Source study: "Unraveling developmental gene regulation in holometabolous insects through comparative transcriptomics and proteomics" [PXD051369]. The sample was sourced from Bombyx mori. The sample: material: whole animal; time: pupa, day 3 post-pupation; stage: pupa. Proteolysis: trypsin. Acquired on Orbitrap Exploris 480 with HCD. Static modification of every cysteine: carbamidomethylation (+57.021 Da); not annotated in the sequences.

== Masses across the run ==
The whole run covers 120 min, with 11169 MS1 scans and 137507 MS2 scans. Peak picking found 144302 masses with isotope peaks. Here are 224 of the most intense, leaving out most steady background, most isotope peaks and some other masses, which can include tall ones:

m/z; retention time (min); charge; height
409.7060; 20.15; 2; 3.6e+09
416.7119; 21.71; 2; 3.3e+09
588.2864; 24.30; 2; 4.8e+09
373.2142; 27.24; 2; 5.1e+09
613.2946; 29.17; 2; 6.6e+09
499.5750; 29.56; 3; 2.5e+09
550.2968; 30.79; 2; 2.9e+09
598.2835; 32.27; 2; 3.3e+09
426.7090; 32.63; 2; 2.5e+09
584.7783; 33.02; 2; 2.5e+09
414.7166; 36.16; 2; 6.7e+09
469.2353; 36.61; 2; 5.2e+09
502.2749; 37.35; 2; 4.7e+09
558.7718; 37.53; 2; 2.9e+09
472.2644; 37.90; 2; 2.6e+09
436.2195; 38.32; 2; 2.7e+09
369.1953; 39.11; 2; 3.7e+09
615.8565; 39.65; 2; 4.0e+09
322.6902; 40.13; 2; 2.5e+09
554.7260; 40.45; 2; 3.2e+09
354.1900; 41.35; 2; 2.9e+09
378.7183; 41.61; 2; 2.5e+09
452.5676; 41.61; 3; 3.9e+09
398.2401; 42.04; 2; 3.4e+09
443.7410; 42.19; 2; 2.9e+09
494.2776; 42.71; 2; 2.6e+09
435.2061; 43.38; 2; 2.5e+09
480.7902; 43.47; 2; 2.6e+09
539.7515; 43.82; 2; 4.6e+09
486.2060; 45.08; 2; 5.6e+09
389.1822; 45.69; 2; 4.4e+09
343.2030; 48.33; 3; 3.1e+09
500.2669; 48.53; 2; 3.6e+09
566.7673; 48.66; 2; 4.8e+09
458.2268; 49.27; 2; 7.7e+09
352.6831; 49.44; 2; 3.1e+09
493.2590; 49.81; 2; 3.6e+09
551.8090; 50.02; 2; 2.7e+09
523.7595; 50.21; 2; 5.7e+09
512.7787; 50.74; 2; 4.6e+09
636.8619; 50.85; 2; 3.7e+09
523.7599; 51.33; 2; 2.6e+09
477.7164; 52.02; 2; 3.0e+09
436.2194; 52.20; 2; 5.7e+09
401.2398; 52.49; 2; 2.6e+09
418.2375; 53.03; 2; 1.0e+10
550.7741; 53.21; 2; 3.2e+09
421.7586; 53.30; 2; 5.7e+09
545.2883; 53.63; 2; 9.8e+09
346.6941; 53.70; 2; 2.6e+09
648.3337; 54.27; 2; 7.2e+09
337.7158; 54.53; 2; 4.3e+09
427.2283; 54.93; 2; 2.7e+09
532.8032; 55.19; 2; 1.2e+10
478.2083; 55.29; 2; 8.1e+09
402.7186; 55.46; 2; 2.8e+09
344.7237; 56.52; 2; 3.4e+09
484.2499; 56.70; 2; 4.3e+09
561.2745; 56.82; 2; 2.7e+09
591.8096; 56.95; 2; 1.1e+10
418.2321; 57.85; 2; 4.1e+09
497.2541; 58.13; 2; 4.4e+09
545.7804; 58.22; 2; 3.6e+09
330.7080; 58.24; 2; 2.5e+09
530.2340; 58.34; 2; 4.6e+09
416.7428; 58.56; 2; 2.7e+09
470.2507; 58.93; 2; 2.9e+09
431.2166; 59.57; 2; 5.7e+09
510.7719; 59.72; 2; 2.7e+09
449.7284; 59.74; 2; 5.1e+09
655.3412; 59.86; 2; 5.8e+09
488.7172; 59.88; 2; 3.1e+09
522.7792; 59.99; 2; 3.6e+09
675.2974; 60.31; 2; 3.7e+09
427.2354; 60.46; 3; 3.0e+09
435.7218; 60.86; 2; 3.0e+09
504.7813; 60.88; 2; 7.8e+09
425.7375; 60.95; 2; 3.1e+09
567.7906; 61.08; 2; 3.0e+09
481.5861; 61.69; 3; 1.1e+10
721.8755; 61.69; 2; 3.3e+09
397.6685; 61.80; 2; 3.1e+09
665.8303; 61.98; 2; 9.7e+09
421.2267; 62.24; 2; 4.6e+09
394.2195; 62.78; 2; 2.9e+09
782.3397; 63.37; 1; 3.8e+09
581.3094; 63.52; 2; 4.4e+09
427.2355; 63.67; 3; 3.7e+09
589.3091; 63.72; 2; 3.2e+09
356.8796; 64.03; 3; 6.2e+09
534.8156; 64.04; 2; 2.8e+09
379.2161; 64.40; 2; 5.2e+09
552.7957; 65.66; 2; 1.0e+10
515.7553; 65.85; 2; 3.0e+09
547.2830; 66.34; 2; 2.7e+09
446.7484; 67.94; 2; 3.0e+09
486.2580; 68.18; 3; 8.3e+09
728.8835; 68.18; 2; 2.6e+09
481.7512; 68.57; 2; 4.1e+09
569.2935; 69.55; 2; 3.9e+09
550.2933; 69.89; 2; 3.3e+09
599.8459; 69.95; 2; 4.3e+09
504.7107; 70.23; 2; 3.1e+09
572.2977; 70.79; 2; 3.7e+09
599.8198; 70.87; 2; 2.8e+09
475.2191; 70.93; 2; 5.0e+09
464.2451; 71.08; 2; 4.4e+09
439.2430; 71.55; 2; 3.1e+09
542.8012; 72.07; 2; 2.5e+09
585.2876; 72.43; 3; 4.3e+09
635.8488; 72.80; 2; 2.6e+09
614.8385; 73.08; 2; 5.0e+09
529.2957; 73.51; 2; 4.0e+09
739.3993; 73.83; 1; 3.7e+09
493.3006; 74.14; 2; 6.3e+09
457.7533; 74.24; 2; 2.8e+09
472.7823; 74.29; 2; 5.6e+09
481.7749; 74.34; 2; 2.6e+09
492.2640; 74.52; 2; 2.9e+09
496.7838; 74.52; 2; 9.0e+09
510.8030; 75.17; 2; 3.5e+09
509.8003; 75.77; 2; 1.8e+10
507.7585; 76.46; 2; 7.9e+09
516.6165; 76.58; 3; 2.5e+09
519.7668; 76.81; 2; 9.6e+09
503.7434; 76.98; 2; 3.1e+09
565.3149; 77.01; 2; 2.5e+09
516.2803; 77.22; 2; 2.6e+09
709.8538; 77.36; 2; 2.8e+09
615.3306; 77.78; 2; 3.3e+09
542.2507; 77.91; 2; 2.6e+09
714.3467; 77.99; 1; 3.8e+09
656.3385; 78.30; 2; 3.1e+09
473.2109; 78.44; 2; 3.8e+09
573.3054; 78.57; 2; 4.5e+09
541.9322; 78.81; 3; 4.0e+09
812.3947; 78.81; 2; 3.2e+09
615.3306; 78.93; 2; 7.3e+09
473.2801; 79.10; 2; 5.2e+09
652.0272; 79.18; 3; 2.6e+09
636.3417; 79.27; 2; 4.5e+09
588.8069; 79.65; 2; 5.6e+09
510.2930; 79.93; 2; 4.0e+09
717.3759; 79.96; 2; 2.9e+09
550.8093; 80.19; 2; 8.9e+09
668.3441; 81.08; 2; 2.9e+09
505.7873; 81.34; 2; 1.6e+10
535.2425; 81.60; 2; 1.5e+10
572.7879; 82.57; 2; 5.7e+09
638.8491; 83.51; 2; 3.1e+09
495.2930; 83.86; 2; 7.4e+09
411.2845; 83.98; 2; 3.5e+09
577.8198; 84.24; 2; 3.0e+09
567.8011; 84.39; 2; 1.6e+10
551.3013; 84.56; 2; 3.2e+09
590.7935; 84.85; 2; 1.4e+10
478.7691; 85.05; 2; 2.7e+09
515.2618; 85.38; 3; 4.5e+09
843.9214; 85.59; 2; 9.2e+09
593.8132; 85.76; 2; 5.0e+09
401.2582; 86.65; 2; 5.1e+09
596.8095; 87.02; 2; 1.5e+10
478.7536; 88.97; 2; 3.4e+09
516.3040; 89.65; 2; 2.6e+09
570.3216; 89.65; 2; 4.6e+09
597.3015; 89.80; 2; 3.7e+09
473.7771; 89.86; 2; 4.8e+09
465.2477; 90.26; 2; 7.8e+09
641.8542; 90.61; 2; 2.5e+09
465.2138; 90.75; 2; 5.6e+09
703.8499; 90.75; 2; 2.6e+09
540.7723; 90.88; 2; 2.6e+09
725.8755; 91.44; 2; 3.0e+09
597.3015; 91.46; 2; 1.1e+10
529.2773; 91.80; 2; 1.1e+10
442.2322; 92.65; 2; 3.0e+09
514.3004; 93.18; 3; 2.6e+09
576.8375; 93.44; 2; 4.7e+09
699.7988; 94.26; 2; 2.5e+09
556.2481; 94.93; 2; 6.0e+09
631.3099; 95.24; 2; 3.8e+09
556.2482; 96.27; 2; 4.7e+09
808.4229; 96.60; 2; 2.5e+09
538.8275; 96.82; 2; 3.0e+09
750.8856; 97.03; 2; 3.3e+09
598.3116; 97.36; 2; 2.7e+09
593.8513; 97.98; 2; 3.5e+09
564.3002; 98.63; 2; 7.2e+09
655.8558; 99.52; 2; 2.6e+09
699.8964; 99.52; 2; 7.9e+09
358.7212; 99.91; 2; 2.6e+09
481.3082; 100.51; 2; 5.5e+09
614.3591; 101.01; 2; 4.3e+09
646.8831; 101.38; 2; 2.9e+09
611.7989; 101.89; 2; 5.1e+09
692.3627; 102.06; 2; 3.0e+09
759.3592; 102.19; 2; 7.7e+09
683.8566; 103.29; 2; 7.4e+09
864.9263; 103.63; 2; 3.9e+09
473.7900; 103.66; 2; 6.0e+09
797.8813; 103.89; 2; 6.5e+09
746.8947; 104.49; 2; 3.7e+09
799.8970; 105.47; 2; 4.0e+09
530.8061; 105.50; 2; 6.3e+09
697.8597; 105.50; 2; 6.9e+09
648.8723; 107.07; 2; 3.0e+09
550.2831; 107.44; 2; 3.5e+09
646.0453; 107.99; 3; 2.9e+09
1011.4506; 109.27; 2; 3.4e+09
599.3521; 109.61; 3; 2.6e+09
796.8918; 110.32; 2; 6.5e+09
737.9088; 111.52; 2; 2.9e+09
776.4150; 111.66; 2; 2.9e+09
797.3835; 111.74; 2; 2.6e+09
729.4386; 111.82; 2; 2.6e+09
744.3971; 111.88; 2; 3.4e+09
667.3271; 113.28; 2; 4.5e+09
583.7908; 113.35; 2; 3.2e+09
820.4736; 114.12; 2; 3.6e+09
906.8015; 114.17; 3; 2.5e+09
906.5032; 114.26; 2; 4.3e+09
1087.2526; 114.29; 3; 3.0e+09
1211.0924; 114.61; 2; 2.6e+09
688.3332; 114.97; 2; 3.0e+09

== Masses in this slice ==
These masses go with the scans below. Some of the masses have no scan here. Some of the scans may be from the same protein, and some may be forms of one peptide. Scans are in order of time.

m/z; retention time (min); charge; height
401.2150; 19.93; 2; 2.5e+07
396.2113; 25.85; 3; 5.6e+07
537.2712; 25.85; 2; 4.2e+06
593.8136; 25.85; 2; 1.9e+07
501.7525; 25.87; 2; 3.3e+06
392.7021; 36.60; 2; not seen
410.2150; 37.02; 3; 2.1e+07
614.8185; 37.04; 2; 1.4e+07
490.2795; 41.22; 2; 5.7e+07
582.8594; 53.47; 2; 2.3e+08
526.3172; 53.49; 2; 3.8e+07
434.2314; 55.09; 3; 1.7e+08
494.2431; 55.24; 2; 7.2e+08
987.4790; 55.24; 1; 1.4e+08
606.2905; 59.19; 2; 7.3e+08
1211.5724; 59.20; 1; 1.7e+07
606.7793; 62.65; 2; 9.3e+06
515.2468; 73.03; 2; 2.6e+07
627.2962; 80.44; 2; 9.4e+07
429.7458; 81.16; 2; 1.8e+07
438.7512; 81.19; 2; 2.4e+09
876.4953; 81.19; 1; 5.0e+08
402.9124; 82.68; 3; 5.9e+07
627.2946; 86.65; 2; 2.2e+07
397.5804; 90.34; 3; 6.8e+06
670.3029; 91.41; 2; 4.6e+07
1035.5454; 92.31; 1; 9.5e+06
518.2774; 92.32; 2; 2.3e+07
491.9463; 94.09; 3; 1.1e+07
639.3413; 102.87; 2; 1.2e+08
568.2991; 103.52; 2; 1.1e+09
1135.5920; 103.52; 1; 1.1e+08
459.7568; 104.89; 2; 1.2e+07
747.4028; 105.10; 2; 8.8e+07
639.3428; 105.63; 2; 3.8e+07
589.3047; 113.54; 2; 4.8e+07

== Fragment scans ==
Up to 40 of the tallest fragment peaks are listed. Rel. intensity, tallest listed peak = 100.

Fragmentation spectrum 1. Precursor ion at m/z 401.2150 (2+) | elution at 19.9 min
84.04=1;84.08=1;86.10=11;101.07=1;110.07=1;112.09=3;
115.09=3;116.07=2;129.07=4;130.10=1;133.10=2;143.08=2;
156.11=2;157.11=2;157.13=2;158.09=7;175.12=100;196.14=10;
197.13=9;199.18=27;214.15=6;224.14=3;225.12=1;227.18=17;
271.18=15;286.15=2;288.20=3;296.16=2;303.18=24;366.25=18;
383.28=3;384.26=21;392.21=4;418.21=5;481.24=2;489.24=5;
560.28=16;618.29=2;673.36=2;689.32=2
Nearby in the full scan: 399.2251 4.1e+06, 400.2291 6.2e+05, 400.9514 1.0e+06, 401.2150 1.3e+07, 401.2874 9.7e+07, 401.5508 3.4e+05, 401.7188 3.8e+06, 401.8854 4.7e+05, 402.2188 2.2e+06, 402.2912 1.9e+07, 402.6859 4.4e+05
Best hit: QIAADQR (high)
Fragment assignments: Q-17 immonium 84.04, L/I immonium 86.10, a1 101.07, R-17 immonium 112.09, int. AA-28 115.09, int. AA 143.08, y1-18 157.11, y1-17 158.09, y1 175.12, a2 214.15, b2-18 224.14, b2-17 225.12, y2-17 286.15, b3-17 296.16, y2 303.18, precursor-18^2+ 392.21, y3 418.21, b5-18 481.24, y4 489.24, y5 560.28, y6 673.36

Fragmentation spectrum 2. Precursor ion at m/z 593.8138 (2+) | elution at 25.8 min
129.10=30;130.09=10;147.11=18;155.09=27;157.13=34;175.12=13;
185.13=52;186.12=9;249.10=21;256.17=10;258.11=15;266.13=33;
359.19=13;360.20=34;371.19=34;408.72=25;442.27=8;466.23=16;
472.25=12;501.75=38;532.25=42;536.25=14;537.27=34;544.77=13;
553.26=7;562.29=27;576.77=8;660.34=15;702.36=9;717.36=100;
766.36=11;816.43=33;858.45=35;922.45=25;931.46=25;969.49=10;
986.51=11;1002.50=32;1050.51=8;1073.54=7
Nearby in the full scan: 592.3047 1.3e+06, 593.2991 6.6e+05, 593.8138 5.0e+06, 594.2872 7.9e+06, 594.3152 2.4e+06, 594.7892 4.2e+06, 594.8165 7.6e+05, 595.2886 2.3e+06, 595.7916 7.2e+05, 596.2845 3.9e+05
Best hit: LAADVGKGDGQR (high)
Fragment assignments: a2 157.13, y1 175.12, b2 185.13, int. GK 186.12, b3 256.17, int. AAD 258.11, y7^2+ 359.19, y3 360.20, b4 371.19, y8^2+ 408.72, y9^2+ 466.23, y10^2+ 501.75, y5 532.25, y11^2+ 537.27, y6 660.34, y7 717.36, y8 816.43, y9 931.46, y10 1002.50, y11 1073.54

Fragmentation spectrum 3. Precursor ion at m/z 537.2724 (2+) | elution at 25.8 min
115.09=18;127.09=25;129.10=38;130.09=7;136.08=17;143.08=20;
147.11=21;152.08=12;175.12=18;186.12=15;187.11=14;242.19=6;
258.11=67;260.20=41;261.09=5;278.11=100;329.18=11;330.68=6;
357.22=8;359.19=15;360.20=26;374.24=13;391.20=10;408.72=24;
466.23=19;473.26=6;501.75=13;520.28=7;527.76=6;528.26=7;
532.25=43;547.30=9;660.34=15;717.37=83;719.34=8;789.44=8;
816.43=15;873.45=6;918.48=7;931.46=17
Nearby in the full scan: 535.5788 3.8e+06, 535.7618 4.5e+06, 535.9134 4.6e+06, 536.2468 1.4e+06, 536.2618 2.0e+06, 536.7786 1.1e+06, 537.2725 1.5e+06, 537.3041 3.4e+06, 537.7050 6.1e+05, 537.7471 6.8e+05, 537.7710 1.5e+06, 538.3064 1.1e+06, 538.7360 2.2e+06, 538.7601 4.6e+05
Relative to scan 2, the neutral mass is about 113.08 Da lighter. The two peak together, so the shorter may have broken off the longer in the ion source. Shared peaks include that scan's y6, y7, y7^2+, y8, y8^2+, y9, y9^2+ and y10^2+. Shifted by that mass: that scan's b3 to 143.08 (b2 here), b4 to 258.11 (b3 here).
Best hit: AADVGKGDGQR (high)
Fragment assignments: a2 115.09, b2 143.08, y1 175.12, int. GK 186.12, b3 258.11, y6^2+ 330.68, y7^2+ 359.19, y3 360.20, y8^2+ 408.72, y9^2+ 466.23, y10^2+ 501.75, precursor-18^2+ 528.26, y5 532.25, y6 660.34, y7 717.37, y8 816.43, y9 931.46

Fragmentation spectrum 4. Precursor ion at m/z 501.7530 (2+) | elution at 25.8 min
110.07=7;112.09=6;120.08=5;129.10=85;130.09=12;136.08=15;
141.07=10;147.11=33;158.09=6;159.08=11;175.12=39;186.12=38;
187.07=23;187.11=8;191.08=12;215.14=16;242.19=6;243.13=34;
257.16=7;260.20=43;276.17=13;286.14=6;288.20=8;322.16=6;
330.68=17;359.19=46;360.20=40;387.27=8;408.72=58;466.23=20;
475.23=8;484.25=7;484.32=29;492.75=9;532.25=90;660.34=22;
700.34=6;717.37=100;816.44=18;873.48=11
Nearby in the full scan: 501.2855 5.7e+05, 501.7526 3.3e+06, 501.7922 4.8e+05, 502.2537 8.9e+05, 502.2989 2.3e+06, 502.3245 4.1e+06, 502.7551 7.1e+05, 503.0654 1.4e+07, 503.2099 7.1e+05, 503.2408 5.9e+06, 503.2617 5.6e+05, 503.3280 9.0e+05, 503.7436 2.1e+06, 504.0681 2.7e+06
Relative to scan 3, the neutral mass is about 71.04 Da lighter. The two peak together, so the shorter may have broken off the longer in the ion source. Recurring here: that scan's y5, y6, y6^2+, y7, y7^2+, y8, y8^2+ and y9^2+. Moved by the same mass: that scan's b3 to 187.07 (b2 here).
Best hit: ADVGKGDGQR (high)
Fragment assignments: R-17 immonium 112.09, y1-17 158.09, a2 159.08, y1 175.12, int. GK 186.12, b2 187.07, b3 286.14, y6^2+ 330.68, y7^2+ 359.19, y3 360.20, y8^2+ 408.72, y9^2+ 466.23, y4 475.23, precursor-18^2+ 492.75, y5 532.25, y6 660.34, y7-17 700.34, y7 717.37, y8 816.44

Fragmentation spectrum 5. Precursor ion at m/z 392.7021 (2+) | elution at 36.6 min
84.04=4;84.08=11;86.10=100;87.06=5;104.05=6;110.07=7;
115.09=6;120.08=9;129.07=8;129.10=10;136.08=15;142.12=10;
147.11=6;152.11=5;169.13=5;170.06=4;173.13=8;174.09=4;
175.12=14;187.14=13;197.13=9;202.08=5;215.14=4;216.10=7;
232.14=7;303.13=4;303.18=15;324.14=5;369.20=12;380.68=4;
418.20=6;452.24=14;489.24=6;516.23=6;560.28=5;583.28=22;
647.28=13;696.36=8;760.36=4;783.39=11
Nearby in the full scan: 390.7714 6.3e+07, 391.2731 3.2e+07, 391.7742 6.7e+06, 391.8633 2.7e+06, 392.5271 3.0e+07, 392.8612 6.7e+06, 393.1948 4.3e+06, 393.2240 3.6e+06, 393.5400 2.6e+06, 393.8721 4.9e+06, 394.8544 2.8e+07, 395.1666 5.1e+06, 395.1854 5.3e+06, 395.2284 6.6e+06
Against scan 1, the neutral mass is about 17.03 Da lighter. The peaks in common include scan 1's y1, y2, y3, y4 and y5.
Best hit: [Gln->pyro-Glu]-QIAADQR (high)
Fragment assignments: a1 84.04, L/I immonium 86.10, y1 175.12, a2 197.13, y2 303.18, y3 418.20, y4 489.24, y5 560.28
Another precursor seems to contribute: LTNSLMM[Oxidation]HGR, charge 3, m/z 392.53; its peaks: b2 215.14, y2 232.14, y3 369.20, y4 516.23, y5 647.28, y6 760.36

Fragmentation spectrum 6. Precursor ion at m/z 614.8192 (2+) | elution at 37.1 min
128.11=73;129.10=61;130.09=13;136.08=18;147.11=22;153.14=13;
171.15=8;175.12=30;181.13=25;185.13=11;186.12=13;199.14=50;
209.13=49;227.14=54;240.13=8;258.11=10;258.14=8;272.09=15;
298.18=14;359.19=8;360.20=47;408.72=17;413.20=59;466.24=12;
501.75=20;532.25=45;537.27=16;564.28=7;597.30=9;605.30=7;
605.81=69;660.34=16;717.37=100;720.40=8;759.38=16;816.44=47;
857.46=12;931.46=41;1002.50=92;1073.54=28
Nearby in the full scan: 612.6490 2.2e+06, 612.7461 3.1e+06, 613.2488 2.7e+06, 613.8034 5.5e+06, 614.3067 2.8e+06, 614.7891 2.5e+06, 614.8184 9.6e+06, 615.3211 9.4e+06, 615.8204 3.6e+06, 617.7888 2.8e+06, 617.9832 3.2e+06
Against scan 2, the neutral mass is about 42.01 Da heavier. Shared peaks include that scan's y8, y8^2+, y9, y9^2+, y10, y10^2+, y11 and y11^2+. Shifted by that mass: that scan's b2 to 227.14, b3 to 298.18, b4 to 413.20.
Best hit: [Acetyl]-LAADVGKGDGQR (fairly high)
Fragment assignments: a1 128.11, y1 175.12, int. GK 186.12, a2 199.14, b2-18 209.13, b2 227.14, int. AAD 258.11, b3 298.18, y7^2+ 359.19, y3 360.20, y8^2+ 408.72, b4 413.20, y9^2+ 466.24, y10^2+ 501.75, y5 532.25, y11^2+ 537.27, precursor-18^2+ 605.81, y6 660.34, y7 717.37, y8 816.44, y9 931.46, y10 1002.50, y11 1073.54

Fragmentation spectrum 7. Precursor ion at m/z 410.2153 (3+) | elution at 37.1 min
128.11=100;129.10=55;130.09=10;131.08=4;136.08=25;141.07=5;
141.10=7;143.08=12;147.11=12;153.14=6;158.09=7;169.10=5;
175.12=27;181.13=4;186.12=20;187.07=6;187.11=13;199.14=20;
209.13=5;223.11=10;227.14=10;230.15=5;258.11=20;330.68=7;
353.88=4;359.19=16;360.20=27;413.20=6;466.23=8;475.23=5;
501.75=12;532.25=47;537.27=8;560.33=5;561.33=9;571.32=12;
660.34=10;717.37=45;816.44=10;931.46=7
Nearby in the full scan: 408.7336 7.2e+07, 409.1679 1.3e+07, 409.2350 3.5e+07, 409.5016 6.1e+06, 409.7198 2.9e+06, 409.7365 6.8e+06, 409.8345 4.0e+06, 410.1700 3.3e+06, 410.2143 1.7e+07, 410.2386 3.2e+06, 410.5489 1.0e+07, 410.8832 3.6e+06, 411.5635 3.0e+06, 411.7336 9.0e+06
The same neutral mass as scan 6, in a different charge state and at about the same time. Shared peaks include that scan's y6, y7, y7^2+, y8, y9, y9^2+, y10^2+ and y11^2+.
Best hit: [Acetyl]-LAADVGKGDGQR (fairly high)
Fragment assignments: a1 128.11, int. AA 143.08, y1-17 158.09, y1 175.12, int. GK 186.12, int. AD 187.07, a2 199.14, b2-18 209.13, b2 227.14, int. AAD 258.11, y6^2+ 330.68, y7^2+ 359.19, y3 360.20, b4 413.20, y9^2+ 466.23, y4 475.23, y10^2+ 501.75, y5 532.25, y11^2+ 537.27, y6 660.34, y7 717.37, y8 816.44, y9 931.46

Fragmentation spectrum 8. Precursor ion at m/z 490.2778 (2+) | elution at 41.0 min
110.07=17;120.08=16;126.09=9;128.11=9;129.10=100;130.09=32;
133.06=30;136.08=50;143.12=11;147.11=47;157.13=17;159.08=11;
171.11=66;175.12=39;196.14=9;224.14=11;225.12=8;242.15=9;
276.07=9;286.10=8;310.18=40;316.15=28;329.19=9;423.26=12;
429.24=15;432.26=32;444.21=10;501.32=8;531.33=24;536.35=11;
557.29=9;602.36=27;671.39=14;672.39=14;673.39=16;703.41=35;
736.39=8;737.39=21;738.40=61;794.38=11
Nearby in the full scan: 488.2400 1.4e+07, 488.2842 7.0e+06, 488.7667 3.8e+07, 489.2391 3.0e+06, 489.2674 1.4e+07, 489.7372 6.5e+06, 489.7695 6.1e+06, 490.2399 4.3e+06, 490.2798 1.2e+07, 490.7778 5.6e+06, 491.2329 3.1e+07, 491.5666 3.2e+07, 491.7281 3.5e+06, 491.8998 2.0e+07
Best hit: [Acetyl]-AKSDILYK (fairly high)
Fragment assignments: y1-18 129.10, y1-17 130.09, Y immonium 136.08, y1 147.11, b2-18 224.14, b2-17 225.12, b2 242.15, y2 310.18, int. SDI 316.15, y3 423.26, int. SDIL 429.24, b4 444.21, y4 536.35, b5 557.29, y6 738.40

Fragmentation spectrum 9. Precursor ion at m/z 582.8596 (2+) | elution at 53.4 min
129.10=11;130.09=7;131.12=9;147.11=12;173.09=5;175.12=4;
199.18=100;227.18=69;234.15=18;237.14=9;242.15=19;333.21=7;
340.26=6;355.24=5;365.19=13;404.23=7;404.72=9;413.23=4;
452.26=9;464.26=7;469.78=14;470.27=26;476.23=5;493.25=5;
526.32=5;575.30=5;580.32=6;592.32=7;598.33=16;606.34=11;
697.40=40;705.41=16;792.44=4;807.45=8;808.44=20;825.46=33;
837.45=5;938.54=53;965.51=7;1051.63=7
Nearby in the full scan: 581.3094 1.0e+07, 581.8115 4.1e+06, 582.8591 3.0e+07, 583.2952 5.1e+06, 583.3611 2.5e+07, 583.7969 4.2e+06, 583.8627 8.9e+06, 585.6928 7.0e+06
Best hit: LLLQVQHVSK (medium); alternatively LILQVQHVSK (very low)
The sequence fits with Ile and with Leu.
Fragment assignments under the best match: y1-18 129.10, y1-17 130.09, y1 147.11, a2 199.18, b2 227.18, y2 234.15, int. HV 237.14, int. LQ 242.15, y3 333.21, b3 340.26, int. LLQ 355.24, int. VQH 365.19, y7-18^2+ 404.23, y7-17^2+ 404.72, y7^2+ 413.23, y4-18 452.26, int. VQHV 464.26, y8^2+ 469.78, y4 470.27, int. QVQH 493.25, y9^2+ 526.32, y5-18 580.32, y5 598.33, y6 697.40, y7-18 807.45, y7-17 808.44, y7 825.46, y8 938.54, y9 1051.63

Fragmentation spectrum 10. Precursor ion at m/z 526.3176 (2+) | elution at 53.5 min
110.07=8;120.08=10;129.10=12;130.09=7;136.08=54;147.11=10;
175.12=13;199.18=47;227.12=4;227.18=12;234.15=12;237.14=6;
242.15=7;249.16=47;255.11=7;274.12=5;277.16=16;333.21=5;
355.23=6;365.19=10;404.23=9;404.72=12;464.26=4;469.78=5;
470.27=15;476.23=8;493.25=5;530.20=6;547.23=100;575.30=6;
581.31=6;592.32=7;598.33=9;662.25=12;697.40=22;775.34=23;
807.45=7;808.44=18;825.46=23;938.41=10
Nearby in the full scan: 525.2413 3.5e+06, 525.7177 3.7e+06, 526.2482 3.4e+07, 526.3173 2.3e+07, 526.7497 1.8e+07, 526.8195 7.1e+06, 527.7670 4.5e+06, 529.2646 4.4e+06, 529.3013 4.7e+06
Best hit: LLQVQHVSK (low); alternatively ILQVQHVSK (low)
The sequence fits with Ile and with Leu.
Fragment assignments under the best match: H immonium 110.07, y1-18 129.10, y1-17 130.09, y1 147.11, a2 199.18, b2 227.18, y2 234.15, y3 333.21, b3 355.23, int. VQH 365.19, y7-18^2+ 404.23, y7-17^2+ 404.72, int. VQHV 464.26, y8^2+ 469.78, y4 470.27, int. QVQH 493.25, y5-17 581.31, y5 598.33, y6 697.40, y7-18 807.45, y7-17 808.44, y7 825.46

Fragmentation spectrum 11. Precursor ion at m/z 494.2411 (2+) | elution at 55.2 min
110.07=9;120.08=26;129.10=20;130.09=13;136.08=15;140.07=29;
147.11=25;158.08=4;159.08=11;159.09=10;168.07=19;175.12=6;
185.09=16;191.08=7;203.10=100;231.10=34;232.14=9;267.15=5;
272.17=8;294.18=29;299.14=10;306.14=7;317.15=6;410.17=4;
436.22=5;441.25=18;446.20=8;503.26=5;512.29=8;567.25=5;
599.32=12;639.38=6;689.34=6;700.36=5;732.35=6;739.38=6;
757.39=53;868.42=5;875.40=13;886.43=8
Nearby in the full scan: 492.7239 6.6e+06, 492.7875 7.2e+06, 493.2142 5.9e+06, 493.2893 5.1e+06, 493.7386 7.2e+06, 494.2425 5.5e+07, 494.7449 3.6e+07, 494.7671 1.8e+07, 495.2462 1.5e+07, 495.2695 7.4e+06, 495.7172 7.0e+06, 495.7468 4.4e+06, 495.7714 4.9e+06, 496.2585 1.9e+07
Best hit: TEGTSAFFK (high)
Fragment assignments: F immonium 120.08, y1-18 129.10, y1-17 130.09, y1 147.11, int. GT 159.08, a2 203.10, b2 231.10, y2 294.18, int. SAF 306.14, int. GTSA 317.15, y3 441.25, y5 599.32, y6 700.36, y7-18 739.38, y7 757.39, y8-18 868.42, y8 886.43

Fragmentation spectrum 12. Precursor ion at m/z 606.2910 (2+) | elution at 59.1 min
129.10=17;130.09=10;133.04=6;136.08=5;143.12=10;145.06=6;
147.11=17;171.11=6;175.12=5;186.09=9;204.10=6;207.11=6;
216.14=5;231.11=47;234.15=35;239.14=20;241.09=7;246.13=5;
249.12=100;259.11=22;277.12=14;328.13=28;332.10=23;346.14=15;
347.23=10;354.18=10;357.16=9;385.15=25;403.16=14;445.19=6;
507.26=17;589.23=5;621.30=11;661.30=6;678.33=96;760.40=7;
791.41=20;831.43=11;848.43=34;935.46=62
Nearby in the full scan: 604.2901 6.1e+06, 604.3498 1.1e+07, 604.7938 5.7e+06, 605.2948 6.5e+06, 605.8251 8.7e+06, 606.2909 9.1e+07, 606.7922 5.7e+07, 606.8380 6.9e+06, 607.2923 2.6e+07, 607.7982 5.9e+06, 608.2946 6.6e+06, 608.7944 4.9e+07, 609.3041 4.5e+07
Best hit: EFSGLGNCISK (high)
Fragment assignments: y1-18 129.10, y1-17 130.09, C(cam) immonium 133.04, int. GL-28 143.12, int. SG 145.06, y1 147.11, int. GL 171.11, y2-18 216.14, y2 234.15, a2 249.12, b2-18 259.11, b2 277.12, int. GNC 332.10, b3-18 346.14, y3 347.23, b4-18 403.16, int. LGNC 445.19, y4 507.26, y5 621.30, y6-17 661.30, y6 678.33, y7 791.41, y8 848.43, y9 935.46

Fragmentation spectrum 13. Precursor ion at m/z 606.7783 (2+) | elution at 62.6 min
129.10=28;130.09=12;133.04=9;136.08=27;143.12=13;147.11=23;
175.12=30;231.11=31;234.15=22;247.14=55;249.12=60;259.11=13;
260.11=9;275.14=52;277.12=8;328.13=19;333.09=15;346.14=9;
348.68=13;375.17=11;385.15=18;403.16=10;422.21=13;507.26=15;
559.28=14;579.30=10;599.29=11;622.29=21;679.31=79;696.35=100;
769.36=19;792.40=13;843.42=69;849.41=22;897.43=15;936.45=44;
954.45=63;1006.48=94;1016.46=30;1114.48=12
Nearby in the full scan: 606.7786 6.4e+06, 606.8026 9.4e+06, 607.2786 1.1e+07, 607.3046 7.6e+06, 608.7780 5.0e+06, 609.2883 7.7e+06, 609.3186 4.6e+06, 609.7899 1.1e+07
Relative to scan 12, the neutral mass is about 0.97 Da heavier. Shared peaks include scan 12's b2, y1, y2 and y4. Shifted by that mass: scan 12's y5 to 622.29, y6 to 679.31, y7 to 792.40, y8 to 849.41, y9 to 936.45.
Best hit: EFSGLGN[Deamidated]CISK (fairly high)
Fragment assignments: y1-18 129.10, y1-17 130.09, C(cam) immonium 133.04, y1 147.11, y2 234.15, a2 249.12, b2-18 259.11, b2 277.12, int. GN[Deamidated]C 333.09, b4-18 403.16, y4 507.26, y5 622.29, y6 679.31, y7 792.40, y8 849.41, y9 936.45

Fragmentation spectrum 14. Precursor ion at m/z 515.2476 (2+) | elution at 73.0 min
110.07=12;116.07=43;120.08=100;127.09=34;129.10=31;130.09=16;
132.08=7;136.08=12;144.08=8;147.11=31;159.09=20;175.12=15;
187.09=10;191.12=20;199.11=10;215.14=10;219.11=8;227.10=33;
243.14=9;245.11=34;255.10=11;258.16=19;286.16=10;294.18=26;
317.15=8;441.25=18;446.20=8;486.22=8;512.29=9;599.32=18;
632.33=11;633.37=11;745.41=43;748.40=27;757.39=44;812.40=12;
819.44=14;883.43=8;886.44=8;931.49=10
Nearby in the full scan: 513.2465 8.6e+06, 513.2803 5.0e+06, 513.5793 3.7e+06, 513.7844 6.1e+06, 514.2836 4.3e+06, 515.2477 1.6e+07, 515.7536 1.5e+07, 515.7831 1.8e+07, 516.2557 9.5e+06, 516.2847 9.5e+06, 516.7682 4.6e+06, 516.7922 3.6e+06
Against scan 11, the neutral mass is about 42.01 Da heavier. Recurring here: scan 11's y1, y2, y3, y5, y7 and y8.
Best hit: [Acetyl]-TEGTSAFFK (fairly high)
Fragment assignments: a1 116.07, F immonium 120.08, y1-18 129.10, y1-17 130.09, y1 147.11, int. AF-28 191.12, int. AF 219.11, a2 245.11, b2-18 255.10, y2 294.18, int. GTSA 317.15, y3 441.25, y4 512.29, y5 599.32, y7 757.39, y8 886.44

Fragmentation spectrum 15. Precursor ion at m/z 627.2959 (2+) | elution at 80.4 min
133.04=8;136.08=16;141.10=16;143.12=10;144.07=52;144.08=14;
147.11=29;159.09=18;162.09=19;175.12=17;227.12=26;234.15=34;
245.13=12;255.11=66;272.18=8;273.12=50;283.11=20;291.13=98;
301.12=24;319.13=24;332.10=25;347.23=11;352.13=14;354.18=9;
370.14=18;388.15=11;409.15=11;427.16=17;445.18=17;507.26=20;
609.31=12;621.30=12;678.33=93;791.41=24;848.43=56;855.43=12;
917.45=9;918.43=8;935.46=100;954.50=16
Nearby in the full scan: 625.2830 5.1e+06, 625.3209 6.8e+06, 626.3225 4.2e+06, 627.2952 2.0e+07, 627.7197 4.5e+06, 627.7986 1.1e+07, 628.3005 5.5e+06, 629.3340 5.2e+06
Relative to scan 12, the neutral mass is about 42.01 Da heavier. The peaks in common include that scan's y2, y3, y4, y5, y6, y7, y8 and y9. Moved by the same mass: scan 12's b2 to 319.13.
Best hit: [Acetyl]-EFSGLGNCISK (medium)
Fragment assignments: C(cam) immonium 133.04, a1 144.07, y1 147.11, y2 234.15, a2 291.13, b2-18 301.12, b2 319.13, int. GNC 332.10, y3 347.23, b3-18 388.15, b4-18 445.18, y4 507.26, y5 621.30, y6 678.33, y7 791.41, y8 848.43, y9-18 917.45, y9-17 918.43, y9 935.46

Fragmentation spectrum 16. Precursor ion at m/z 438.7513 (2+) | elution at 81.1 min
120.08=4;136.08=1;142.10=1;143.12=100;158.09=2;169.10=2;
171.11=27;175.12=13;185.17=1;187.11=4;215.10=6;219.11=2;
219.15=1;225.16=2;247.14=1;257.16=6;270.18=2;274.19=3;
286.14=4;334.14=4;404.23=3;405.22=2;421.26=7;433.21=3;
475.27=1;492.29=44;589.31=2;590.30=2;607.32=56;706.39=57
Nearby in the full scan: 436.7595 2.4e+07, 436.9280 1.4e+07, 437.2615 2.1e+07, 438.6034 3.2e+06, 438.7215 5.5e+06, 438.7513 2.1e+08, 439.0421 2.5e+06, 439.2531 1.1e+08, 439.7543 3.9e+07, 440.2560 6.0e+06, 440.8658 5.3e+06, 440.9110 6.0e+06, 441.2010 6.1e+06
Best hit: GIVDAFVR (high)
Fragment assignments: F immonium 120.08, a2 143.12, y1-17 158.09, b2 171.11, y1 175.12, int. VD-28 187.11, int. VD 215.10, int. AF 219.11, int. FV-28 219.15, int. FV 247.14, y2-17 257.16, b3 270.18, y2 274.19, int. VDA 286.14, int. DAF 334.14, y3-17 404.23, y3 421.26, int. VDAF 433.21, y4-17 475.27, y4 492.29, y5-18 589.31, y5-17 590.30, y5 607.32, y6 706.39

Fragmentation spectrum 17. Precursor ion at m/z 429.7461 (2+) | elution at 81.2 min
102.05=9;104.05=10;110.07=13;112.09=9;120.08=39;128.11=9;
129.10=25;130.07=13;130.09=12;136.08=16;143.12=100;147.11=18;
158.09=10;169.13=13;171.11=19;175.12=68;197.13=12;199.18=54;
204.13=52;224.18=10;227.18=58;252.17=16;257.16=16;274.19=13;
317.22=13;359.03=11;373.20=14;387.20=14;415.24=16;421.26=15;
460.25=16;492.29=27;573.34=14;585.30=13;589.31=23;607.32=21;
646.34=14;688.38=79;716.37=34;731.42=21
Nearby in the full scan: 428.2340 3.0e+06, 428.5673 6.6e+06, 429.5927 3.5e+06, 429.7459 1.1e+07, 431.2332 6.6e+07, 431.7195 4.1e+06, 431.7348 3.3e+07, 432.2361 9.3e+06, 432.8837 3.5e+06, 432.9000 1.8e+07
Compared with scan 16, this peptide measures about 18.01 Da lighter. Recurring here: that scan's b2, y1, y2 and y4. Shifted by that mass: scan 16's y5 to 589.31, y6 to 688.38.
Best hit: GIVD[Dehydrated]AFVR (medium)
Fragment assignments: R-17 immonium 112.09, F immonium 120.08, a2 143.12, y1-17 158.09, b2 171.11, y1 175.12, b3-18 252.17, y2 274.19, y4 492.29, y5 589.31, y6 688.38

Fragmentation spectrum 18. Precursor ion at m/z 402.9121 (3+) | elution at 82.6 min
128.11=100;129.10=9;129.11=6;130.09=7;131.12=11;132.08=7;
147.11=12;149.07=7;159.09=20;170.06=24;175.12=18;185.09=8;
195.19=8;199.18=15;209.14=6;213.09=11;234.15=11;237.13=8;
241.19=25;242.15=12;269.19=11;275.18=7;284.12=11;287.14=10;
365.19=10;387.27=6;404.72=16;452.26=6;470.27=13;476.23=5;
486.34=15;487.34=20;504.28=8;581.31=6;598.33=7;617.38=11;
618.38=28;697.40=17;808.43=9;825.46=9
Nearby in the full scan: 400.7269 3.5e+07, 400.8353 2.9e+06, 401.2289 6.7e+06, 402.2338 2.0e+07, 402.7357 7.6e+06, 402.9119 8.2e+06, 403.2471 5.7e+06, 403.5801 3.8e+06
Best hit: [Acetyl]-LLLQVQHVSK (low); alternatively [Acetyl]-LILQVQHVSK (low)
The sequence fits with Ile and with Leu.
Fragment assignments under the best match: a1 128.11, y1-17 130.09, y1 147.11, int. HV-28 209.14, y2 234.15, int. HV 237.13, a2 241.19, int. LQ 242.15, b2 269.19, int. VQH 365.19, y7-17^2+ 404.72, y4-18 452.26, y4 470.27, y5-17 581.31, y5 598.33, y6 697.40, y7-17 808.43, y7 825.46

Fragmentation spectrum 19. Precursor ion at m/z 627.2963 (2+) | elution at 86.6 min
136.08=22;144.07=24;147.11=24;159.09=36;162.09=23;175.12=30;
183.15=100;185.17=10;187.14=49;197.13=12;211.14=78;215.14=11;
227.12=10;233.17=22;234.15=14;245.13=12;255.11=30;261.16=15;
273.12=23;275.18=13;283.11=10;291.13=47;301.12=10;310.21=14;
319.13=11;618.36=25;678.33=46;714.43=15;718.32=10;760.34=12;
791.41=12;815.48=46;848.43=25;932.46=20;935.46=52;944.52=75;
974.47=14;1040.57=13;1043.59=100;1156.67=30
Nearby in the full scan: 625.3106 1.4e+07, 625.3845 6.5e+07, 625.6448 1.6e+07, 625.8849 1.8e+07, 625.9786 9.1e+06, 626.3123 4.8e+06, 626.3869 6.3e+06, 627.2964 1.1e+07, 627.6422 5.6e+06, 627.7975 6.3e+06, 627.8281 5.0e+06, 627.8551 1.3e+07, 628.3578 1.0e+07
Against scan 12, this peptide measures about 42.01 Da heavier. The peaks in common include that scan's y1, y2, y6, y7, y8 and y9. Moved by the same mass: scan 12's b2 to 319.13.
Best hit: [Acetyl]-EFSGLGNCISK (medium)
Fragment assignments: a1 144.07, y1 147.11, y2 234.15, a2 291.13, b2-18 301.12, b2 319.13, y6 678.33, y7 791.41, y8 848.43, y9 935.46

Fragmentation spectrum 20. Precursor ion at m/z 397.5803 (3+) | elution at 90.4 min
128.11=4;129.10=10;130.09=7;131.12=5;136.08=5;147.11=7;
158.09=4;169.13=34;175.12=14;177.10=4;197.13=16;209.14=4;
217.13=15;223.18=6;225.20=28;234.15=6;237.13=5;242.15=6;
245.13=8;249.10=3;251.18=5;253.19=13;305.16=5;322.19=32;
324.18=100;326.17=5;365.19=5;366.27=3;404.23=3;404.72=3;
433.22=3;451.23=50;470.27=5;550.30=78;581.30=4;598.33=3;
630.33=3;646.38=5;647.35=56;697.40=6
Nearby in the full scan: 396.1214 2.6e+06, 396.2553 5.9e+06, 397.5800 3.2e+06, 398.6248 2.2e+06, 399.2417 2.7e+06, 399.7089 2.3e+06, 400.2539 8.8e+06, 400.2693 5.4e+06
Best hit: [Delta:H(2)C(2)]-LLLQVQHVSK (low); alternatively [Delta:H(2)C(2)]-LILQVQHVSK (very low)
The sequence fits with Ile and with Leu.
Fragment assignments under the best match: y1-18 129.10, y1-17 130.09, y1 147.11, a2 225.20, y2 234.15, b2 253.19, b3 366.27, y7-18^2+ 404.23, y7-17^2+ 404.72, y4 470.27, y5-17 581.30, y5 598.33, y6 697.40

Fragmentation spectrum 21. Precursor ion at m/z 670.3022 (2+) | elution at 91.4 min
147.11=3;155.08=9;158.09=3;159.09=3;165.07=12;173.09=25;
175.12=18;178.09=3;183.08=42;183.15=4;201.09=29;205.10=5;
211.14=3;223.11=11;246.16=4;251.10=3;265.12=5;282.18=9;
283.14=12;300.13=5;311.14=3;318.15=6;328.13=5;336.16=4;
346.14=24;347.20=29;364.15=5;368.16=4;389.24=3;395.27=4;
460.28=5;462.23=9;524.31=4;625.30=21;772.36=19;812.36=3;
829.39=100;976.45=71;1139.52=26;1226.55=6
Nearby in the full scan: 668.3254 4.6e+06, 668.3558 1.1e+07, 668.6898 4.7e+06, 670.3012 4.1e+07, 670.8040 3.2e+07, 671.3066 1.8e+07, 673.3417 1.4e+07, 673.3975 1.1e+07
Best hit: [Acetyl]-ASYFGFYDTAR (fairly high)
Fragment assignments: y1-17 158.09, a2 173.09, y1 175.12, b2-18 183.08, b2 201.09, int. FG 205.10, int. SY-28 223.11, y2 246.16, int. SY 251.10, int. YF-28 283.14, int. YF 311.14, a3 336.16, b3-18 346.14, y3 347.20, b3 364.15, int. YFG 368.16, y4 462.23, y5 625.30, y6 772.36, y7-17 812.36, y7 829.39, y8 976.45, y9 1139.52, y10 1226.55

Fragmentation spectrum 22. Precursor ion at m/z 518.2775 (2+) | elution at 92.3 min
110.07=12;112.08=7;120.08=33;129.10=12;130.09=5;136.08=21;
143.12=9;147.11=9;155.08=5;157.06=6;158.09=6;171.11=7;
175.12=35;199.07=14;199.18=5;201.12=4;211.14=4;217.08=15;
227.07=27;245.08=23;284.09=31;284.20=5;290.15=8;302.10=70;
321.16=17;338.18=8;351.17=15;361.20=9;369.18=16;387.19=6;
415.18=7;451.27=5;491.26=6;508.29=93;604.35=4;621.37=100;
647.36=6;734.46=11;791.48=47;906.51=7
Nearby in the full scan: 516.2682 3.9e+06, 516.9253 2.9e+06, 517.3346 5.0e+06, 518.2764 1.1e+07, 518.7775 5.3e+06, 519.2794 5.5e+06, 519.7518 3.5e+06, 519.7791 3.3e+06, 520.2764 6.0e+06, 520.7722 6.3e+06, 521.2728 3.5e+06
Best hit: [Acetyl]-SDGLIGLYR (fairly high)
Fragment assignments: Y immonium 136.08, int. GL-28 143.12, y1-17 158.09, int. GL 171.11, y1 175.12, a2 217.08, b2-18 227.07, b2 245.08, b3-18 284.09, int. GLI 284.20, b3 302.10, y2-17 321.16, y2 338.18, a4 387.19, b4 415.18, y3 451.27, y4-17 491.26, y4 508.29, y5-17 604.35, y5 621.37, y6 734.46, y7 791.48, y8 906.51

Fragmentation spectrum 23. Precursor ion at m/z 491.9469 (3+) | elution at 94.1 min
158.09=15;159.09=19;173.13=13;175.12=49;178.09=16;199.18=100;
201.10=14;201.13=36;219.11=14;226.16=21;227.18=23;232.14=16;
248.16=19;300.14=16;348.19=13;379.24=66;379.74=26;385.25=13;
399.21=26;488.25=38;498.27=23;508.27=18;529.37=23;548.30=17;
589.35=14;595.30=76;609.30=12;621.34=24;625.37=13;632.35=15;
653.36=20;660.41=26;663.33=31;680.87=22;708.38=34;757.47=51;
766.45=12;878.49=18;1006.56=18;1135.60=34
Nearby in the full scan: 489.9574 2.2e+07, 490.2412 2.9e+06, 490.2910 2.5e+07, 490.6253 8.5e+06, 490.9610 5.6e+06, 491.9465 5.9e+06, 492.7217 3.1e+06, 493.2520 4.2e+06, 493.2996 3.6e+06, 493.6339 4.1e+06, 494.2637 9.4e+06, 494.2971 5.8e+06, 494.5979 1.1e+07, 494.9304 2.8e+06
Best hit: IPKEQGLLSFWR (high)
Fragment assignments: y1-17 158.09, W immonium 159.09, y1 175.12, int. LSF 348.19, y3 508.27, y4 595.30, a6 625.37, y10^2+ 632.35, b6 653.36, y11^2+ 680.87, y5 708.38, b7 766.45, y7 878.49, y8 1006.56, y9 1135.60

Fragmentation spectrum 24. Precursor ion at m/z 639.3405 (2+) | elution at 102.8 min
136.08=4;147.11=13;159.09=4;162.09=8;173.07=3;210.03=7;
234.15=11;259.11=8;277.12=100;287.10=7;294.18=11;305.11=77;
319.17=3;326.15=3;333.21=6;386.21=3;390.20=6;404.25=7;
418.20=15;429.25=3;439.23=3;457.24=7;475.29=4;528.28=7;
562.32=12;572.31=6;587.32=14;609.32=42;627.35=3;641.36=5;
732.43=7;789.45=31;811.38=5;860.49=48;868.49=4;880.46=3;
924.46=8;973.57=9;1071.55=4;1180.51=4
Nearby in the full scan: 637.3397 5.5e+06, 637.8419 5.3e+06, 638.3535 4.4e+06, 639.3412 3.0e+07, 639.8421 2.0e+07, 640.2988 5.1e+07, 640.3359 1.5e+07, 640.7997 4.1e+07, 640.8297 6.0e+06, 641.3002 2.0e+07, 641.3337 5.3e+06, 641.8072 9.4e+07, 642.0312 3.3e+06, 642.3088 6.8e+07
Best hit: [Acetyl]-DFLAGGISAAVSK (medium)
Fragment assignments: y1 147.11, y2 234.15, a2 277.12, b2-18 287.10, b2 305.11, y3 333.21, a3 390.20, y4 404.25, b3 418.20, y5 475.29, y6 562.32, y8 732.43, y9 789.45, y10 860.49, y11 973.57

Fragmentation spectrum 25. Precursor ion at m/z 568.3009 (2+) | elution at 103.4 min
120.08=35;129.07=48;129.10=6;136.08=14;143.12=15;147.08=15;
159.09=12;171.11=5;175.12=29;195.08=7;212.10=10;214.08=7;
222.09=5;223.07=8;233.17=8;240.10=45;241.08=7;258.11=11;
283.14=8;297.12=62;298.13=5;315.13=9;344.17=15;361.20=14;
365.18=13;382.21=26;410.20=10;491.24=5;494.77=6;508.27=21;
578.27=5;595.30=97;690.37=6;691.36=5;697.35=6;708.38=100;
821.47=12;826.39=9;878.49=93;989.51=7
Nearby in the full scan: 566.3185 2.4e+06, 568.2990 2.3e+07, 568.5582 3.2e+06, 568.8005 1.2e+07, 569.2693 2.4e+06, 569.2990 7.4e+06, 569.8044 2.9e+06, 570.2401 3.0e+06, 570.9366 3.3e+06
Against scan 23, the neutral mass is about 338.23 Da lighter. Recurring here: that scan's y1, y3, y4, y5 and y7. Shifted by that mass: that scan's b6 to 315.13 (b3 here).
Best hit: EQGLLSFWR (high)
Fragment assignments: F immonium 120.08, int. GL-28 143.12, W immonium 159.09, int. GL 171.11, y1 175.12, b2-18 240.10, b2 258.11, b3-18 297.12, b3 315.13, y2-17 344.17, y2 361.20, b4-18 410.20, y3-17 491.24, y8-18^2+ 494.77, y3 508.27, y4-17 578.27, y4 595.30, y5-18 690.37, y5-17 691.36, y5 708.38, y6 821.47, y7 878.49

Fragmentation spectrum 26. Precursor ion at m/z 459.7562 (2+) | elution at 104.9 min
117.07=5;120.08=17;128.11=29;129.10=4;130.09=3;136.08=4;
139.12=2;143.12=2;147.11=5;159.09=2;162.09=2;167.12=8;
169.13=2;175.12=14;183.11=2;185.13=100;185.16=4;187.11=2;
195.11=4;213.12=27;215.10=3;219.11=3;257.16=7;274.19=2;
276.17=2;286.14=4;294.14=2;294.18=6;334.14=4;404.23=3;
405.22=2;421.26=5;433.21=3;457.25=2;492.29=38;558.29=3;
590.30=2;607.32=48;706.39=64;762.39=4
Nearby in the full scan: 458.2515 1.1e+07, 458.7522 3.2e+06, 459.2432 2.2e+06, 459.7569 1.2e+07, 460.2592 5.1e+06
Compared with scan 16, the neutral mass is about 42.01 Da heavier. The peaks in common include scan 16's y1, y2, y3, y4, y5 and y6. Moved by the same mass: that scan's b2 to 213.12.
Best hit: [Acetyl]-GIVDAFVR (medium)
Fragment assignments: F immonium 120.08, y1 175.12, a2 185.13, int. VD-28 187.11, b2-18 195.11, b2 213.12, int. VD 215.10, int. AF 219.11, y2-17 257.16, y2 274.19, int. VDA 286.14, b3-18 294.18, int. DAF 334.14, y3-17 404.23, y3 421.26, int. VDAF 433.21, y4 492.29, y5-17 590.30, y5 607.32, y6 706.39

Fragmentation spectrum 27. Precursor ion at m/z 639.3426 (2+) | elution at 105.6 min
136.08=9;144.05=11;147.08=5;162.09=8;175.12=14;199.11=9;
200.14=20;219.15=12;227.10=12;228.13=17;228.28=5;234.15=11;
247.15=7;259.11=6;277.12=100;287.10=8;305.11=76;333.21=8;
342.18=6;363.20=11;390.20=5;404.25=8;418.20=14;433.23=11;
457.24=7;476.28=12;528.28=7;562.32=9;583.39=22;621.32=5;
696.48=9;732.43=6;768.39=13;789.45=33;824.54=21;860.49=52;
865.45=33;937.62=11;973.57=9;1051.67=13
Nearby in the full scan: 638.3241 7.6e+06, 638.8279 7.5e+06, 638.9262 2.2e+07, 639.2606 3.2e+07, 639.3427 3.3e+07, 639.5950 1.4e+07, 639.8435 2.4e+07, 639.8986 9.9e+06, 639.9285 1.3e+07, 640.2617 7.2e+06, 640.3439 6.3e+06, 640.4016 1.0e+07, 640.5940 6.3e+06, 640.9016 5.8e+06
Best hit: [Acetyl]-DFLAGGISAAVSK (medium)
Fragment assignments: int. GGI 228.13, y2 234.15, a2 277.12, b2-18 287.10, b2 305.11, y3 333.21, a3 390.20, y4 404.25, b3 418.20, y6 562.32, y8 732.43, y9 789.45, y10 860.49, y11 973.57

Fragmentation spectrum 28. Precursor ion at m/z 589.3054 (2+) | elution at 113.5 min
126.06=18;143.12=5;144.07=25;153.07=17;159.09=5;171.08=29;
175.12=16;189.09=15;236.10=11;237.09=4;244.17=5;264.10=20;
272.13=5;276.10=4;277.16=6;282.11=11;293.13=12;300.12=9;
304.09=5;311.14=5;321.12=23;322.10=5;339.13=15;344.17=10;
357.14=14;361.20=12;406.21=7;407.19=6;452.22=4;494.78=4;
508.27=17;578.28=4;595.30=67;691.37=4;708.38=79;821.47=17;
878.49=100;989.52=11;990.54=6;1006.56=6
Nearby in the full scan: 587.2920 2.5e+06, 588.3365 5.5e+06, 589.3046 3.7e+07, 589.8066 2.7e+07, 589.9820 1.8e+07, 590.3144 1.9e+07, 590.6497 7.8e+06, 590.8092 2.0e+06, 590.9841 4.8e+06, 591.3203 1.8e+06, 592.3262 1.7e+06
Compared with scan 25, this peptide measures about 42.01 Da heavier. Shared peaks include scan 25's y1, y2, y3, y4, y5, y6 and y7. Shifted by that mass: scan 25's b2 to 300.12, b3 to 357.14.
Best hit: [Acetyl]-EQGLLSFWR (fairly high)
Fragment assignments: a1 144.07, W immonium 159.09, y1 175.12, a2 272.13, b2-18 282.11, b2 300.12, b3-18 339.13, y2-17 344.17, b3 357.14, y2 361.20, b4-18 452.22, y8-18^2+ 494.78, y3 508.27, y4-17 578.28, y4 595.30, y5 708.38, y6 821.47, y7 878.49, y8-17 989.52, y8 1006.56

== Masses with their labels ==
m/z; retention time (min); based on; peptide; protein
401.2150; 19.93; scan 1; QIAADQR; ANT
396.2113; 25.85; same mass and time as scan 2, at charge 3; LAADVGKGDGQR; ANT
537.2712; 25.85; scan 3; AADVGKGDGQR; ANT
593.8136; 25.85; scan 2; LAADVGKGDGQR; ANT
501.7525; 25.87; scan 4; ADVGKGDGQR; ANT
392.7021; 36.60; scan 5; [Gln->pyro-Glu]-QIAADQR; ANT
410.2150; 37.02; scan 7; [Acetyl]-LAADVGKGDGQR; ANT
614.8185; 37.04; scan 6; [Acetyl]-LAADVGKGDGQR; ANT
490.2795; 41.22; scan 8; [Acetyl]-AKSDILYK; ANT
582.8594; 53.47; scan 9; LLLQVQHVSK (I or L uncertain); ANT
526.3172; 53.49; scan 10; LLQVQHVSK (I or L uncertain); ANT
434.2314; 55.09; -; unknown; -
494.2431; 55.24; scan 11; TEGTSAFFK; ANT
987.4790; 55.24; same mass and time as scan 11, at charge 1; TEGTSAFFK; ANT
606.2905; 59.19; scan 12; EFSGLGNCISK; ANT
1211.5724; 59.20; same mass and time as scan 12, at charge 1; EFSGLGNCISK; ANT
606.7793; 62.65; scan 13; EFSGLGN[Deamidated]CISK; ANT
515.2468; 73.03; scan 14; [Acetyl]-TEGTSAFFK; ANT
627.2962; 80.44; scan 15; [Acetyl]-EFSGLGNCISK (uncertain); ANT, if the peptide is right
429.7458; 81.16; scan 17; GIVD[Dehydrated]AFVR (uncertain); ANT, if the peptide is right
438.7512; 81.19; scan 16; GIVDAFVR; ANT
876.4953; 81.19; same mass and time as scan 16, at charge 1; GIVDAFVR; ANT
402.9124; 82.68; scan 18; [Acetyl]-LLLQVQHVSK (I or L uncertain); ANT
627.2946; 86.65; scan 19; [Acetyl]-EFSGLGNCISK (uncertain); ANT, if the peptide is right
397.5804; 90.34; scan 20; [Delta:H(2)C(2)]-LLLQVQHVSK (only a guess); ANT, if the peptide is right
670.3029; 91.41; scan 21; [Acetyl]-ASYFGFYDTAR; ANT
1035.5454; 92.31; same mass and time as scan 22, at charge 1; [Acetyl]-SDGLIGLYR; ANT
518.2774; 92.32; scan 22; [Acetyl]-SDGLIGLYR; ANT
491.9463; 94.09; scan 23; IPKEQGLLSFWR; ANT
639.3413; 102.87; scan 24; [Acetyl]-DFLAGGISAAVSK (uncertain); ANT, if the peptide is right
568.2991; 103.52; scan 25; EQGLLSFWR; ANT
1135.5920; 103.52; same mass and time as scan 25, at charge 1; EQGLLSFWR; ANT
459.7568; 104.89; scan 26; [Acetyl]-GIVDAFVR (uncertain); ANT, if the peptide is right
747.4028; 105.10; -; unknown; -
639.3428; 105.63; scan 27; [Acetyl]-DFLAGGISAAVSK (uncertain); ANT, if the peptide is right
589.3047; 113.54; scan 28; [Acetyl]-EQGLLSFWR; ANT

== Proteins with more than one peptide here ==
- Scans 1, 2, 3, 4, 5, 6, 7, 8, 9, 10, 11, 12, 13, 14, 16, 18, 21, 22, 23, 25 and 28: 14 peptides of ADP/ATP translocase (ANT, Q86PG2). These scans cover residues 36-52, 55-74, 143-165, 169-177, 191-201, 247-254 and 266-274 of its 300 residues. Scans 15, 17, 19, 20, 24, 26 and 27 may belong here too.